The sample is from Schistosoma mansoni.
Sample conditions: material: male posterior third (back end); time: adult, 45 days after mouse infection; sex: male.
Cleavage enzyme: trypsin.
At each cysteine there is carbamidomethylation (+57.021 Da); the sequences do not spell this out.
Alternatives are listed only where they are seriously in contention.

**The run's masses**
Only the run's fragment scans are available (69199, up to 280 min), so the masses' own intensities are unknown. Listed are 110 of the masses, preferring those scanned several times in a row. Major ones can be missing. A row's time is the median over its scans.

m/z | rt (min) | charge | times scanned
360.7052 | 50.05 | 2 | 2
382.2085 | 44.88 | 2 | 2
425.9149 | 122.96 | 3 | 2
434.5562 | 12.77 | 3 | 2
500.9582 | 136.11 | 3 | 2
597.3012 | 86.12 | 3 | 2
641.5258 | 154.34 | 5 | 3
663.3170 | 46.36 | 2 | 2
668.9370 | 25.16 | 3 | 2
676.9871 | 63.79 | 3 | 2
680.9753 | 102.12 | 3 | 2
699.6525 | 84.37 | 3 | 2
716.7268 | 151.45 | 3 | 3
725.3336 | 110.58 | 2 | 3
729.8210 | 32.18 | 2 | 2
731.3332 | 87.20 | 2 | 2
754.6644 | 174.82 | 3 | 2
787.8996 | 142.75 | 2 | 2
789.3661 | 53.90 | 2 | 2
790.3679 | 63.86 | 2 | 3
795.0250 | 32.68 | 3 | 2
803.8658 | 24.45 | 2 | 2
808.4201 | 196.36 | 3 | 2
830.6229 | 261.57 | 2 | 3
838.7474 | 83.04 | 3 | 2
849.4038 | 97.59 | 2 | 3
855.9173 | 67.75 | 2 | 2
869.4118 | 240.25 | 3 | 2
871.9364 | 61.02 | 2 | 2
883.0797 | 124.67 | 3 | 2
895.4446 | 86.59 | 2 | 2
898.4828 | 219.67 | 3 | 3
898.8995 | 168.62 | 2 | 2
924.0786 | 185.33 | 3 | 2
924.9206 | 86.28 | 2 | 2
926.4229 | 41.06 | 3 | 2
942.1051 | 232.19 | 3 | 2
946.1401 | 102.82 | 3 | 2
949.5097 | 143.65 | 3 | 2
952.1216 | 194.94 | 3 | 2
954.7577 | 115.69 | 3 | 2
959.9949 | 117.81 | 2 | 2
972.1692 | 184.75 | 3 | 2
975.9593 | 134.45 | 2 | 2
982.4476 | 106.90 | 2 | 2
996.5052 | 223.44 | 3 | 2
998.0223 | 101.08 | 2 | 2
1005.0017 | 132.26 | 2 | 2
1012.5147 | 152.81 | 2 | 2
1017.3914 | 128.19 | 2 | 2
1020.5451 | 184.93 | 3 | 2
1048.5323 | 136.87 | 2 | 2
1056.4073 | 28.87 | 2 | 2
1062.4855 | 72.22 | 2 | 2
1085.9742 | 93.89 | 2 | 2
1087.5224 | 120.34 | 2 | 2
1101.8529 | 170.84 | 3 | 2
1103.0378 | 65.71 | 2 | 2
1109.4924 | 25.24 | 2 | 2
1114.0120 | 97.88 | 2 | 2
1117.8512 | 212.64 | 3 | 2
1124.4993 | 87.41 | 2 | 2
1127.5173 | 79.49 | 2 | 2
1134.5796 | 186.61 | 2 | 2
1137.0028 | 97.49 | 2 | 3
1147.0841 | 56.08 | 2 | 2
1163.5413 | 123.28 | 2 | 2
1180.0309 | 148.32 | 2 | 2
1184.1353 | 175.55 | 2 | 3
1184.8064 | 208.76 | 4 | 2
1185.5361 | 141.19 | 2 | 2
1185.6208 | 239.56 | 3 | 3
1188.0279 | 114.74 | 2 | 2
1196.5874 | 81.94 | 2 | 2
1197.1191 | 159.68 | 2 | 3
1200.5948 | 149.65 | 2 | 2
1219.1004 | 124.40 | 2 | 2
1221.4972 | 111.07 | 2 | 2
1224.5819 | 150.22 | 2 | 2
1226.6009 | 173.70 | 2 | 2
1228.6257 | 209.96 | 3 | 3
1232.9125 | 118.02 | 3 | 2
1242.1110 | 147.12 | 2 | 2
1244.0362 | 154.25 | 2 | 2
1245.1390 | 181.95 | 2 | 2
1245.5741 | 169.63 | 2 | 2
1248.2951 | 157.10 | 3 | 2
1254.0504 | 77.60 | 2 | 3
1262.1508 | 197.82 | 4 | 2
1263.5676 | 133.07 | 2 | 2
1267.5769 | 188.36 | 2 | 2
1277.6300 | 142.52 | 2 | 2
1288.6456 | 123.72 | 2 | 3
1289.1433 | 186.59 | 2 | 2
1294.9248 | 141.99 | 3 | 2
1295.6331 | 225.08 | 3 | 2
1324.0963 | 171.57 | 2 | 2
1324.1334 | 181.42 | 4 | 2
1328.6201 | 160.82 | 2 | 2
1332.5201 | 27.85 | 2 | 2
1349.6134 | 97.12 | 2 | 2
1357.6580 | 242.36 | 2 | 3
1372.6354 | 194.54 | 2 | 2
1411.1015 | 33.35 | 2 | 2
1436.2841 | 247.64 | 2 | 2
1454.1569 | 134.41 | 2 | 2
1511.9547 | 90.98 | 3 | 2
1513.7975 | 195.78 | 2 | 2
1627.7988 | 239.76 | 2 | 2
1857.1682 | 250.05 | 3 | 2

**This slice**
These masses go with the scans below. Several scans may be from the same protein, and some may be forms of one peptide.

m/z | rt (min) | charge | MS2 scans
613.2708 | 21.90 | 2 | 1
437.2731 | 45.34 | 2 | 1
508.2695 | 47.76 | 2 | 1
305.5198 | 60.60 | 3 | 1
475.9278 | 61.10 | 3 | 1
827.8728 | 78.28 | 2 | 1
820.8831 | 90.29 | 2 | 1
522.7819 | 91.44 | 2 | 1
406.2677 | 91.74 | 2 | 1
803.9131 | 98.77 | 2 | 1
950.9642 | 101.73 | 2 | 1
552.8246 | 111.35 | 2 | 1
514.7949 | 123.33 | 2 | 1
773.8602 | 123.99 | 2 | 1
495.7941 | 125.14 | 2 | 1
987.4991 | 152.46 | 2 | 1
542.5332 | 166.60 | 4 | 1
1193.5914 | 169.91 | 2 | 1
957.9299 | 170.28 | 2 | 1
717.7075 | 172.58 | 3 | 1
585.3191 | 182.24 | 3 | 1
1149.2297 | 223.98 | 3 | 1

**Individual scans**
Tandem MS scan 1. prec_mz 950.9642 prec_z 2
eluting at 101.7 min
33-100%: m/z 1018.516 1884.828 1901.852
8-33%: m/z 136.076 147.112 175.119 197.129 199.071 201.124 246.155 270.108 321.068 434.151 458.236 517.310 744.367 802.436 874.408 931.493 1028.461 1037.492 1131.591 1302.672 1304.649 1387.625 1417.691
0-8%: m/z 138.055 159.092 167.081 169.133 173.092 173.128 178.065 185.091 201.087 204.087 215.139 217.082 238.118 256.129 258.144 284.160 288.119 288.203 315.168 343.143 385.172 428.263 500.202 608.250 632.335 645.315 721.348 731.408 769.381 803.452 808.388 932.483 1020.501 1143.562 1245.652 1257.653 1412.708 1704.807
Best candidate: VPSAEN(+0.98)GNLSEAVDTQLR (prob. 90%)
Explained peaks: 169.133 is a2; 175.119 is y1; 197.129 is b2; 238.118 is int(PSA-H2O); 256.129 is int(PSA); 270.108 is int(SAE-H2O); 284.160 is b3; 288.119 is int(SAE); 288.203 is y2; 315.168 is int(NLS); 385.172 is int(PSAE); 500.202 is int(PSAEN(+0.98)); 517.310 is y4; 632.335 is y5; 731.408 is y6; 802.436 is y7; 931.493 is y8; 1018.516 is y9; 1131.591 is y10; 1245.652 is y11; 1302.672 is y12; 1417.691 is y13; 1704.807 is y16

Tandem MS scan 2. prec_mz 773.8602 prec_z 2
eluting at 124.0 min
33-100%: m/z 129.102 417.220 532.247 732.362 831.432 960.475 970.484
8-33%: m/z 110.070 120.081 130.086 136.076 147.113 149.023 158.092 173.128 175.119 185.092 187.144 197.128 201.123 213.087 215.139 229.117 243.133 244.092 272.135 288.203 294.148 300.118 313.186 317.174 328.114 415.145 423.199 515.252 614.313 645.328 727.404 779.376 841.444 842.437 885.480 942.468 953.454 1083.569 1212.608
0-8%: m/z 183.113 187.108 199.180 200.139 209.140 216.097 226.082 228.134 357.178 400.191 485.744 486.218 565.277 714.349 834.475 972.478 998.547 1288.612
Best candidate: SPDDSFYTNLLM(+15.99)K (prob. 90%)
Explained peaks: 120.081 is imm F; 129.102 is y1-H2O; 130.086 is y1-NH3; 136.076 is imm Y; 147.113 is y1; 185.092 is b2; 294.148 is y2; 300.118 is b3; 415.145 is b4; 834.475 is y7-CH4SO

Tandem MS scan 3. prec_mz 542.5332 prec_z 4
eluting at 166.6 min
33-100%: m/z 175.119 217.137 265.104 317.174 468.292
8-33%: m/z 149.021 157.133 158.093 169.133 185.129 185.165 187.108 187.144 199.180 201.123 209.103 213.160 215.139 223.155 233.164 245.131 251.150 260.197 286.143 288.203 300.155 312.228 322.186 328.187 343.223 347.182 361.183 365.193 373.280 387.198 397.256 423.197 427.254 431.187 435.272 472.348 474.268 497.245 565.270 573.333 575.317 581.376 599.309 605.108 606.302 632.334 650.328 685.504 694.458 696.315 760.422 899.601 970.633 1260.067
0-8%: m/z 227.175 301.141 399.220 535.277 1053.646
Best candidate: LNHLGDWGTQFGM(+15.99)LIAHLK (prob. 90%)
Explained peaks: 260.197 is y2; 347.182 is b3-H2O; 365.193 is b3; 397.256 is y3; 468.292 is y4; 581.376 is y5; 650.328 is b6; 694.458 is y6

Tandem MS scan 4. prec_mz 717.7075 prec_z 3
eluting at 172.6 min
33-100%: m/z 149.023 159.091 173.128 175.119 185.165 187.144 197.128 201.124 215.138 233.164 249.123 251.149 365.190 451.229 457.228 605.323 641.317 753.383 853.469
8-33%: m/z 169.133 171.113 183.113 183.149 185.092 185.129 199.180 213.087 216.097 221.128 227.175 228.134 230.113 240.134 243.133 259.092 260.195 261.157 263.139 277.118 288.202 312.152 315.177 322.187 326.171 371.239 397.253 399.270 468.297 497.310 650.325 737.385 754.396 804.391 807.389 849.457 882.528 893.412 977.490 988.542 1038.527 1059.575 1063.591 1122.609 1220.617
Relative to scan 3, this peptide measures about 16.00 Da lighter. Recurring here: that scan's b3, b6, y2, y3 and y4.
Best candidate: LNHLGDWGTQFGMLIAHLK (prob. 90%)
Explained peaks: 159.091 is imm W; 228.134 is b2; 260.195 is y2; 365.190 is b3; 397.253 is y3; 468.297 is y4; 650.325 is b6; 882.528 is y8; 893.412 is b8

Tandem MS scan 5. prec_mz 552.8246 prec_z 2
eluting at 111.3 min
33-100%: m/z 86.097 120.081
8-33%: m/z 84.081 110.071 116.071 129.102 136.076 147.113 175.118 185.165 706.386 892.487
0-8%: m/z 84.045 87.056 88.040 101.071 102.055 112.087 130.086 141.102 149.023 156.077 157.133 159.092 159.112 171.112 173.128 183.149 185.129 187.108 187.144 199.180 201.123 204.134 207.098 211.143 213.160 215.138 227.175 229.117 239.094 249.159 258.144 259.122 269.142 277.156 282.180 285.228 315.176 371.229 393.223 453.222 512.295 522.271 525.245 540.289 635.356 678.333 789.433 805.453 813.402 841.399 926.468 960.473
Best candidate: LVSVALEAFR (prob. 99%)
Explained peaks: 84.045 is imm E-H2O; 86.097 is imm L/I; 102.055 is imm E; 112.087 is imm R-NH3; 120.081 is imm F; 157.133 is int(AL-CO); 159.112 is int(VS-CO); 171.112 is int(VA); 175.118 is y1; 185.129 is int(AL); 185.165 is a2; 187.108 is int(VS); 213.160 is b2; 258.144 is int(SVA); 282.180 is b3-H2O; 371.229 is int(SVAL); 393.223 is y3; 522.271 is y4; 706.386 is y6; 805.453 is y7; 892.487 is y8

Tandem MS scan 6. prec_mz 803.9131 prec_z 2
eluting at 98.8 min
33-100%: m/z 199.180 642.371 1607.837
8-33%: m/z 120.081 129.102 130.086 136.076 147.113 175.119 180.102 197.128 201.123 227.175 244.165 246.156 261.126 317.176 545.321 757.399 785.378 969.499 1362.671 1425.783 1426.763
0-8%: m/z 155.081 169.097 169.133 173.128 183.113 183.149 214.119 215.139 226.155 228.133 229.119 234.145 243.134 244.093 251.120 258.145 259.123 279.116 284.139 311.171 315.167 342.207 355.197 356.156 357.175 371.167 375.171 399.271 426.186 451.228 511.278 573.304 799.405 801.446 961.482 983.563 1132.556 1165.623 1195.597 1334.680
Best candidate: LM(+15.99)NVQYVEQLEPK (prob. 90%)
Explained peaks: 129.102 is y1-H2O; 130.086 is y1-NH3; 136.076 is imm Y; 147.113 is y1; 197.128 is b2-CH4SO; 226.155 is y2-H2O; 244.165 is y2; 261.126 is b2; 311.171 is b3-CH4SO; 355.197 is y3-H2O; 375.171 is b3

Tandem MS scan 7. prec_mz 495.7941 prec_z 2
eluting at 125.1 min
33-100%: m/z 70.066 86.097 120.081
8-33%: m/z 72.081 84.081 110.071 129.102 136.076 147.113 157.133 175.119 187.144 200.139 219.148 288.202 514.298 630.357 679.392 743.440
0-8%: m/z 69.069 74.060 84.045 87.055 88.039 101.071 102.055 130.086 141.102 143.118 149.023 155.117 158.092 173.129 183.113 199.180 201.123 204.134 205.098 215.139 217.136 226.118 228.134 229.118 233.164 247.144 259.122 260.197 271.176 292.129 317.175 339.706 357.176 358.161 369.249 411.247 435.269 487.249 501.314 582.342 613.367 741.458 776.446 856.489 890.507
Best candidate: VFLENVIR with an M+1 precursor (prob. 90%)
Explained peaks: 72.081 is imm V; 84.045 is imm E-H2O; 86.097 is imm L/I; 87.055 is imm N; 102.055 is imm E; 120.081 is imm F; 158.092 is y1-NH3; 175.119 is y1; 219.148 is a2; 247.144 is b2; 271.176 is y2-NH3; 288.202 is y2; 357.176 is int(LEN); 501.314 is y4; 630.357 is y5; 743.440 is y6; 890.507 is y7
Further peaks fit a co-eluting peptide: NIFGSLDKVPELR (3+), giving 228.134 is b2; 514.298 is y4; 613.367 is y5; 741.458 is y6; 856.489 is y7

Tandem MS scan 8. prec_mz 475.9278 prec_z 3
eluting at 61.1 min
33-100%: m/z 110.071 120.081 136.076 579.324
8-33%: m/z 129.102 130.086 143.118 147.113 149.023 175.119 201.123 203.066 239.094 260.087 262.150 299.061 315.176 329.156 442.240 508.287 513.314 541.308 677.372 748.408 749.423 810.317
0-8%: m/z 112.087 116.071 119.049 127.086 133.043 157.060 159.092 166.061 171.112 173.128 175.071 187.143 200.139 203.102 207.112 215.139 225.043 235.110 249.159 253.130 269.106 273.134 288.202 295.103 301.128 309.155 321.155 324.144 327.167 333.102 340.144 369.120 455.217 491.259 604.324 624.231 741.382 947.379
Best candidate: RGDLVHAGFANLR (prob. 99%)
Explained peaks: 110.071 is imm H; 112.087 is imm R-NH3; 120.081 is imm F; 175.119 is y1; 262.150 is b5-H2O++; 288.202 is y2; 329.156 is b3; 442.240 is b4; 513.314 is a5; 541.308 is b5; 677.372 is y6; 748.408 is y7

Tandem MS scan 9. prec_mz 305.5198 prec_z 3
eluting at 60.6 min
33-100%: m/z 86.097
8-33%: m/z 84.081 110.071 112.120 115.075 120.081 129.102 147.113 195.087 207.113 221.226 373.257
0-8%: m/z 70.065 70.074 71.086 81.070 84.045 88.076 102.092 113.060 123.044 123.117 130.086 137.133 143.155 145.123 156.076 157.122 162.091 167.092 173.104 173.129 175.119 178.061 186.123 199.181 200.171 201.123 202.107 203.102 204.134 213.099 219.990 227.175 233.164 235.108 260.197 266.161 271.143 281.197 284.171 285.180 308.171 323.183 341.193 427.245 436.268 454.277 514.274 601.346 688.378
Best candidate: LLSFLGHK (prob. 99%)
Explained peaks: 84.081 is imm K-NH3; 86.097 is imm L/I; 110.071 is imm H; 120.081 is imm F; 129.102 is y1-H2O; 130.086 is y1-NH3; 147.113 is y1; 167.092 is int(GH-CO); 173.129 is int(LS-CO); 195.087 is int(GH); 199.181 is a2; 201.123 is int(LS); 207.113 is int(SF-CO); 227.175 is b2; 235.108 is int(SF); 266.161 is y2-H2O; 284.171 is y2; 308.171 is int(LGH); 323.183 is y3-H2O; 341.193 is y3; 436.268 is y4-H2O; 454.277 is y4; 601.346 is y5; 688.378 is y6

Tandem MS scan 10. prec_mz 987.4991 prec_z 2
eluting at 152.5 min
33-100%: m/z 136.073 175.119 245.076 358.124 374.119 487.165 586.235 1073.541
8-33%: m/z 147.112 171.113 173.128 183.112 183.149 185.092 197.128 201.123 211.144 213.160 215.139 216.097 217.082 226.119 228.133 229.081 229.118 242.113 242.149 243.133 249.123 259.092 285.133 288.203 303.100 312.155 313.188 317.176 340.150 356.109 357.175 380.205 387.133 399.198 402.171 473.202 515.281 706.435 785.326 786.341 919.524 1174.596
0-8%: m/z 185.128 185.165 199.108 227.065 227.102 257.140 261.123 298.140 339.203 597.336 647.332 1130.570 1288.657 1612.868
Best candidate: EDIESIITPESIEQAATK (prob. 85%)
Explained peaks: 147.112 is y1; 217.082 is a2; 227.065 is b2-H2O; 245.076 is b2; 340.150 is b3-H2O; 647.332 is y6; 1073.541 is y10; 1174.596 is y11

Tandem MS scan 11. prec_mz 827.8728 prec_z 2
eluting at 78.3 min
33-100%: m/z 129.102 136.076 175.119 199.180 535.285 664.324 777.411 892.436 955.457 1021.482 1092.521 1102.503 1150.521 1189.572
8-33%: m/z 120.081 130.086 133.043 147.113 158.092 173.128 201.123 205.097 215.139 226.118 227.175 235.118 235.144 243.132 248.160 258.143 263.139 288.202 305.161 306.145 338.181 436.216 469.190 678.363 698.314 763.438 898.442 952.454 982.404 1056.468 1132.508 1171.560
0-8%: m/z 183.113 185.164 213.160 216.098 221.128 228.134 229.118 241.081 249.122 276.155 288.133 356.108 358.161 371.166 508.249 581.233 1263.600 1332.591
Best candidate: FGTCPHGGYGLGFER (prob. 99%)
Explained peaks: 120.081 is imm F; 133.043 is imm C(cam); 136.076 is imm Y; 158.092 is y1-NH3; 175.119 is y1; 205.097 is b2; 228.134 is int(GLG); 288.133 is b3-H2O; 306.145 is b3; 508.249 is y4; 678.363 is y6; 898.442 is y8; 955.457 is y9; 1092.521 is y10; 1171.560 is y11-H2O; 1189.572 is y11; 1332.591 is y12-NH3

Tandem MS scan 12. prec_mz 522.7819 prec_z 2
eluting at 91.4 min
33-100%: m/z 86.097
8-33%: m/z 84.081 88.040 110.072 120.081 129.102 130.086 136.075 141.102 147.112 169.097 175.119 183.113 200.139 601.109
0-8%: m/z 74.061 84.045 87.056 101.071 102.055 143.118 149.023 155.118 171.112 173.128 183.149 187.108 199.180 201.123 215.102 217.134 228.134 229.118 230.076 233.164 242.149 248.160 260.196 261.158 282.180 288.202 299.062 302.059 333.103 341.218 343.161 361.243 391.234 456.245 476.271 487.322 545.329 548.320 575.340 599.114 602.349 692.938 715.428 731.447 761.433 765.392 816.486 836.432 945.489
Best candidate: VDDIDNLLK (prob. 99%)
Explained peaks: 84.081 is imm K-NH3; 86.097 is imm L/I; 87.056 is imm N; 88.040 is imm D; 129.102 is y1-H2O; 130.086 is y1-NH3; 147.112 is y1; 187.108 is a2; 215.102 is b2; 260.196 is y2; 343.161 is int(IDN); 456.245 is int(IDNL); 487.322 is y4; 602.349 is y5; 715.428 is y6; 945.489 is y8
Further peaks fit a co-eluting peptide: NLLQVDLTK (2+), giving 228.134 is b2; 248.160 is y2; 341.218 is b3; 361.243 is y3; 476.271 is y4; 575.340 is y5; 816.486 is y7

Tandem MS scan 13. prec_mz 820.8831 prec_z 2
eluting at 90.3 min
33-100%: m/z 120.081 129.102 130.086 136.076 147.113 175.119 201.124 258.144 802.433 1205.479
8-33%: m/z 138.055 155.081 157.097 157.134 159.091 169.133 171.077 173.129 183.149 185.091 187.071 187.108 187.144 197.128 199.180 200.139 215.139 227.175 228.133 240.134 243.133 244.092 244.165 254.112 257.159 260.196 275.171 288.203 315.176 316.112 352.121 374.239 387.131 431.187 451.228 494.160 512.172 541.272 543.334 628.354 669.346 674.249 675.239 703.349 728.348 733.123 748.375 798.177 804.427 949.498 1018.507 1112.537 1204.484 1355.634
Best candidate: EGGGNNYFGEELVQK (prob. 99%)
Explained peaks: 120.081 is imm F; 129.102 is y1-H2O; 130.086 is y1-NH3; 136.076 is imm Y; 147.113 is y1; 187.071 is b2; 244.092 is b3; 257.159 is y2-H2O; 258.144 is y2-NH3; 275.171 is y2; 316.112 is int(GEE); 374.239 is y3; 512.172 is b6-NH3; 674.249 is b7-H2O; 675.239 is b7-NH3; 802.433 is y7; 949.498 is y8

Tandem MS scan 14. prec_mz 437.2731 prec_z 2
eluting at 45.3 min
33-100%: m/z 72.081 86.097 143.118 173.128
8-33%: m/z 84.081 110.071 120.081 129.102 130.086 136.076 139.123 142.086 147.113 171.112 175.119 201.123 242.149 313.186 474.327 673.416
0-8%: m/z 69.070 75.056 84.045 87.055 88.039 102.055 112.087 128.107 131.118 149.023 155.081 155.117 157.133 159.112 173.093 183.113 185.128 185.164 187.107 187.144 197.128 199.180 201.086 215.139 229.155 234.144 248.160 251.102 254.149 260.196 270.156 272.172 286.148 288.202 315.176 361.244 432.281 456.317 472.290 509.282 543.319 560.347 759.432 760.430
Best candidate: TVLQAITK (prob. 99%)
Explained peaks: 72.081 is imm V; 84.045 is imm Q-NH3; 84.081 is imm K-NH3; 86.097 is imm L/I; 129.102 is y1-H2O; 130.086 is y1-NH3; 147.113 is y1; 157.133 is int(AI-CO); 173.128 is a2; 183.113 is b2-H2O; 185.128 is int(AI); 187.144 is int(IT-CO); 197.128 is int(IT-H2O); 201.123 is b2; 215.139 is int(IT); 242.149 is int(LQ); 248.160 is y2; 313.186 is int(LQA); 361.244 is y3; 432.281 is y4

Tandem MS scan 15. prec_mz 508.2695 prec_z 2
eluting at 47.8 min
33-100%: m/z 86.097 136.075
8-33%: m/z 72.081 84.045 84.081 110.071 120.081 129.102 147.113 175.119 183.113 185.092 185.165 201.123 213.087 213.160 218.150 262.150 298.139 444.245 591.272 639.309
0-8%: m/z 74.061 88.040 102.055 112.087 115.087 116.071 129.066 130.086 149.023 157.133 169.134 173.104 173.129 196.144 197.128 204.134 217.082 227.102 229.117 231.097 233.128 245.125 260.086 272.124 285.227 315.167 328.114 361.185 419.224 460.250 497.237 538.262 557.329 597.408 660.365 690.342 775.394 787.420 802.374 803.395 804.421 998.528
Best candidate: LDTELPEAK (prob. 99%)
Explained peaks: 74.061 is imm T; 84.045 is imm E-H2O; 84.081 is imm K-NH3; 86.097 is imm L/I; 88.040 is imm D; 102.055 is imm E; 129.102 is y1-H2O; 130.086 is y1-NH3; 147.113 is y1; 201.123 is a2; 218.150 is y2; 229.117 is b2; 298.139 is int(PEA); 444.245 is y4; 557.329 is y5; 787.420 is y7

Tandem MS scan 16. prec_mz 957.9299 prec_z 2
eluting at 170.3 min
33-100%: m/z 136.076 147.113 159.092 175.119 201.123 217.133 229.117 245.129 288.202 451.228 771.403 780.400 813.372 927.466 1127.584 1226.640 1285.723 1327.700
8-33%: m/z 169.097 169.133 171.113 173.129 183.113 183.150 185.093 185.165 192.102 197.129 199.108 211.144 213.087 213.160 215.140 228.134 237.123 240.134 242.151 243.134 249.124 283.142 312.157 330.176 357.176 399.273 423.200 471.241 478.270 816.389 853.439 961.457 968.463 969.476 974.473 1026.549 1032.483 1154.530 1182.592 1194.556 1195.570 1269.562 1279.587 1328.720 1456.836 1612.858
Best candidate: YTPDPFYFAGYDSPFK (prob. 90%)
Explained peaks: 136.076 is imm Y; 147.113 is y1; 237.123 is a2; 478.270 is y4; 813.372 is y7; 1194.556 is y10; 1195.570 is y10 13C

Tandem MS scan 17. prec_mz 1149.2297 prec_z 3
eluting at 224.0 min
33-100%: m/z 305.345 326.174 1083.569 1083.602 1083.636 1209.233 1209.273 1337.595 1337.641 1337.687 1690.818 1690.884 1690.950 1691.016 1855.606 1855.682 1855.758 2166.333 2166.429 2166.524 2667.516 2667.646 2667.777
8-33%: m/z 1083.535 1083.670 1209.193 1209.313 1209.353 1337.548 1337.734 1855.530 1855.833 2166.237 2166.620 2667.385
Best candidate: unidentified

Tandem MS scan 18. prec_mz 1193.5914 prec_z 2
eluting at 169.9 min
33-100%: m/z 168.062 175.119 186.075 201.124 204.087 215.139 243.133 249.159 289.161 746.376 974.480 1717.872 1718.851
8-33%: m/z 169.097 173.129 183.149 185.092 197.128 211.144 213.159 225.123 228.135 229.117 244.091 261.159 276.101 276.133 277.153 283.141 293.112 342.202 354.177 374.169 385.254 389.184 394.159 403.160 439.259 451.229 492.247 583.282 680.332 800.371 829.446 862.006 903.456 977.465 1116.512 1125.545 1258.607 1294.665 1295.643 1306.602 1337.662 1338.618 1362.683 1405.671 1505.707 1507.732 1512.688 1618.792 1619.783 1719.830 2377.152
Best candidate: APAGGIDSVLTVESDIDTQLDNR (prob. 90%)
Explained peaks: 169.097 is b2; 175.119 is y1; 228.135 is int(GGI); 283.141 is int(PAGG); 289.161 is y2; 354.177 is b5; 746.376 is y6; 974.480 is y8; 1505.707 is y13; 1618.792 is y14; 1619.783 is y14 13C; 1717.872 is y15

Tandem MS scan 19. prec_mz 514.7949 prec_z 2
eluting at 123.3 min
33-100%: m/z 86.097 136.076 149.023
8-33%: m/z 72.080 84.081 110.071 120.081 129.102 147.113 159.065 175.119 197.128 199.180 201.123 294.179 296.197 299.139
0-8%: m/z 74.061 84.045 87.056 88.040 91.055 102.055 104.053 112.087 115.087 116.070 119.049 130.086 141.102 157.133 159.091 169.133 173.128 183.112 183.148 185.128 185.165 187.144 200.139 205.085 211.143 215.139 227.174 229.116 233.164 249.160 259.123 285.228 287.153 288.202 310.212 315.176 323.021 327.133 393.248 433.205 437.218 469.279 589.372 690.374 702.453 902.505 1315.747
Best candidate: YYLPVVFK (prob. 99%)
Explained peaks: 72.080 is imm V; 84.081 is imm K-NH3; 86.097 is imm L/I; 120.081 is imm F; 129.102 is y1-H2O; 130.086 is y1-NH3; 136.076 is imm Y; 147.113 is y1; 169.133 is int(PV-CO); 183.148 is int(LP-CO); 197.128 is int(PV); 211.143 is int(LP); 294.179 is y2; 296.197 is int(PVV); 299.139 is a2; 310.212 is int(LPV); 327.133 is b2; 393.248 is y3; 589.372 is y5; 702.453 is y6

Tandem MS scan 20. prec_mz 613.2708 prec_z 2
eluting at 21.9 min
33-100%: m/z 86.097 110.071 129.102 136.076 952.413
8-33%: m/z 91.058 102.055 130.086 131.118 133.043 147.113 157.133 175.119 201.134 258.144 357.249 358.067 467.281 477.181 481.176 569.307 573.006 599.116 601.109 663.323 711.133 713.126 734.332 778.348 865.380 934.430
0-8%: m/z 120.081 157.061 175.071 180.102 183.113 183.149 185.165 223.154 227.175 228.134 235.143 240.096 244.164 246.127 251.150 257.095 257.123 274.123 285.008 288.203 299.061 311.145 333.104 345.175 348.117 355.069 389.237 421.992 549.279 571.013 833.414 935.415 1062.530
Best candidate: LCSSDNTCIR (prob. 99%)
Explained peaks: 86.097 is imm L/I; 133.043 is imm C(cam); 175.119 is y1; 246.127 is a2; 274.123 is b2; 288.203 is y2; 549.279 is y4; 663.323 is y5; 778.348 is y6; 865.380 is y7; 952.413 is y8

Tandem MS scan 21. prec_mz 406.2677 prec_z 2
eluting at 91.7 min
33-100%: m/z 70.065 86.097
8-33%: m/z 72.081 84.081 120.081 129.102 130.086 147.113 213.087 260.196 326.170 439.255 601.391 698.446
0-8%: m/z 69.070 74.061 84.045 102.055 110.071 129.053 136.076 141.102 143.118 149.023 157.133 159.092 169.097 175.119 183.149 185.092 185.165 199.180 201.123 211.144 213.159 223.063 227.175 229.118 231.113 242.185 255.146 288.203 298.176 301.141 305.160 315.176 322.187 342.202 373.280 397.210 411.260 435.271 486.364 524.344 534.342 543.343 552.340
Best candidate: LPDILLK (prob. 98%)
Explained peaks: 70.065 is imm P; 84.081 is imm K-NH3; 86.097 is imm L/I; 129.102 is y1-H2O; 130.086 is y1-NH3; 147.113 is y1; 183.149 is a2; 185.092 is int(PD-CO); 199.180 is int(IL-CO); 201.123 is int(DI-CO); 211.144 is b2; 213.087 is int(PD); 227.175 is int(IL); 229.118 is int(DI); 242.185 is y2-H2O; 260.196 is y2; 298.176 is a3; 326.170 is b3; 342.202 is int(DIL); 373.280 is y3; 411.260 is a4; 439.255 is b4; 486.364 is y4; 524.344 is a5; 552.340 is b5; 601.391 is y5; 698.446 is y6

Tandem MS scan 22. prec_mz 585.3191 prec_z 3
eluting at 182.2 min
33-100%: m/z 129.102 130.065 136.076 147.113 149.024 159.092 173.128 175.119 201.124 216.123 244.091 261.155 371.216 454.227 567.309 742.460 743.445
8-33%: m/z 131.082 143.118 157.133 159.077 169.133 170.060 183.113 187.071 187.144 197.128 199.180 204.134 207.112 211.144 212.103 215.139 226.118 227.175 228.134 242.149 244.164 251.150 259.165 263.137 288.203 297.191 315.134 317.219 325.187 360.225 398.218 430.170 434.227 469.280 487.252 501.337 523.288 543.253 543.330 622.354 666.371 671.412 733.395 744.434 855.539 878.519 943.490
Best candidate: SAPGGIELVADGWAIIGK (prob. 90%)
Explained peaks: 129.102 is y1-H2O; 131.082 is a2; 147.113 is y1; 159.077 is b2; 159.092 is imm W; 204.134 is y2; 228.134 is a3; 317.219 is y3; 501.337 is y5; 744.434 is y7

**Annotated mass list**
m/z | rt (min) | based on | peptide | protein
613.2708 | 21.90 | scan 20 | LCSSDNTCIR | Saposin B-type domain-containing protein (G4VHH4)
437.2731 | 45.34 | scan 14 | TVLQAITK | Asparagine--tRNA ligase, cytoplasmic (G4LWW1)
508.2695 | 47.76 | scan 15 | LDTELPEAK | Asparagine--tRNA ligase, cytoplasmic (G4LWW1)
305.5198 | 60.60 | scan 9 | LLSFLGHK | arginine--tRNA ligase (A0A3Q0KM63)
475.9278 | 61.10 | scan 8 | RGDLVHAGFANLR | Protein phosphatase methylesterase 1 (S33 family) (A0A3Q0KVD4)
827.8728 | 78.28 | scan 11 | FGTCPHGGYGLGFER | Asparagine--tRNA ligase, cytoplasmic (G4LWW1)
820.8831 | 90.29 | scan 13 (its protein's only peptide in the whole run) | EGGGNNYFGEELVQK | Glutathione synthetase (A0A3Q0KUJ8) (rests on one peptide)
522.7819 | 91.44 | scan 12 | VDDIDNLLK | Asparagine--tRNA ligase, cytoplasmic (G4LWW1)
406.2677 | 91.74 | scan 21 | LPDILLK | arginine--tRNA ligase (A0A3Q0KM63)
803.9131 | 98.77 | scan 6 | LM(+15.99)NVQYVEQLEPK | Protein phosphatase methylesterase 1 (S33 family) (A0A3Q0KVD4)
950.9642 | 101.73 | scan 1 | VPSAEN(+0.98)GNLSEAVDTQLR | Asparagine--tRNA ligase, cytoplasmic (G4LWW1)
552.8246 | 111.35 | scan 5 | LVSVALEAFR | Asparagine--tRNA ligase, cytoplasmic (G4LWW1)
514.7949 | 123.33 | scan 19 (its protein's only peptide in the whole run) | YYLPVVFK | Equilibrative nucleoside transporter 3 (A0A5K4F1R9) (rests on one peptide)
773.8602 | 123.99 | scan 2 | SPDDSFYTNLLM(+15.99)K | Saposin B-type domain-containing protein (G4VHH4)
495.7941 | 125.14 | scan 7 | VFLENVIR with an M+1 precursor | Histone H4 (C4QBN1)
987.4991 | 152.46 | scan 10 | EDIESIITPESIEQAATK | Saposin B-type domain-containing protein (G4VHH4)
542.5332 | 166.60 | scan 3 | LNHLGDWGTQFGM(+15.99)LIAHLK | arginine--tRNA ligase (A0A3Q0KM63)
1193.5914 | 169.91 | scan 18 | APAGGIDSVLTVESDIDTQLDNR | Asparagine--tRNA ligase, cytoplasmic (G4LWW1)
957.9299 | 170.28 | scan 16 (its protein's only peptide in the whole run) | YTPDPFYFAGYDSPFK | Heme-binding protein 1 (G4VKX8) (rests on one peptide)
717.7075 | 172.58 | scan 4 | LNHLGDWGTQFGMLIAHLK | arginine--tRNA ligase (A0A3Q0KM63)
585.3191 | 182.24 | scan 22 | SAPGGIELVADGWAIIGK | Asparagine--tRNA ligase, cytoplasmic (G4LWW1)
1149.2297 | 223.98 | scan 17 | unknown | -

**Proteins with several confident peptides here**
- Scans 1, 5, 11, 12, 14, 15, 18 and 22: 8 peptides of Asparagine--tRNA ligase, cytoplasmic (G4LWW1). These scans cover residues 25-32, 83-109, 189-229, 244-253, 474-482 and 503-517 of its 543 residues.
- Scans 2, 10 and 20: 3 peptides of Saposin B-type domain-containing protein (G4VHH4). These scans cover residues 123-135 and 142-169 of its 195 residues.
- Scans 3, 4, 9 and 21: 3 peptides of arginine--tRNA ligase (A0A3Q0KM63). These scans cover residues 27-34, 38-56 and 384-390 of its 462 residues.
- Scans 6 and 8: 2 peptides of Protein phosphatase methylesterase 1 (S33 family) (A0A3Q0KVD4). These scans cover residues 43-55 and 239-251 of its 389 residues.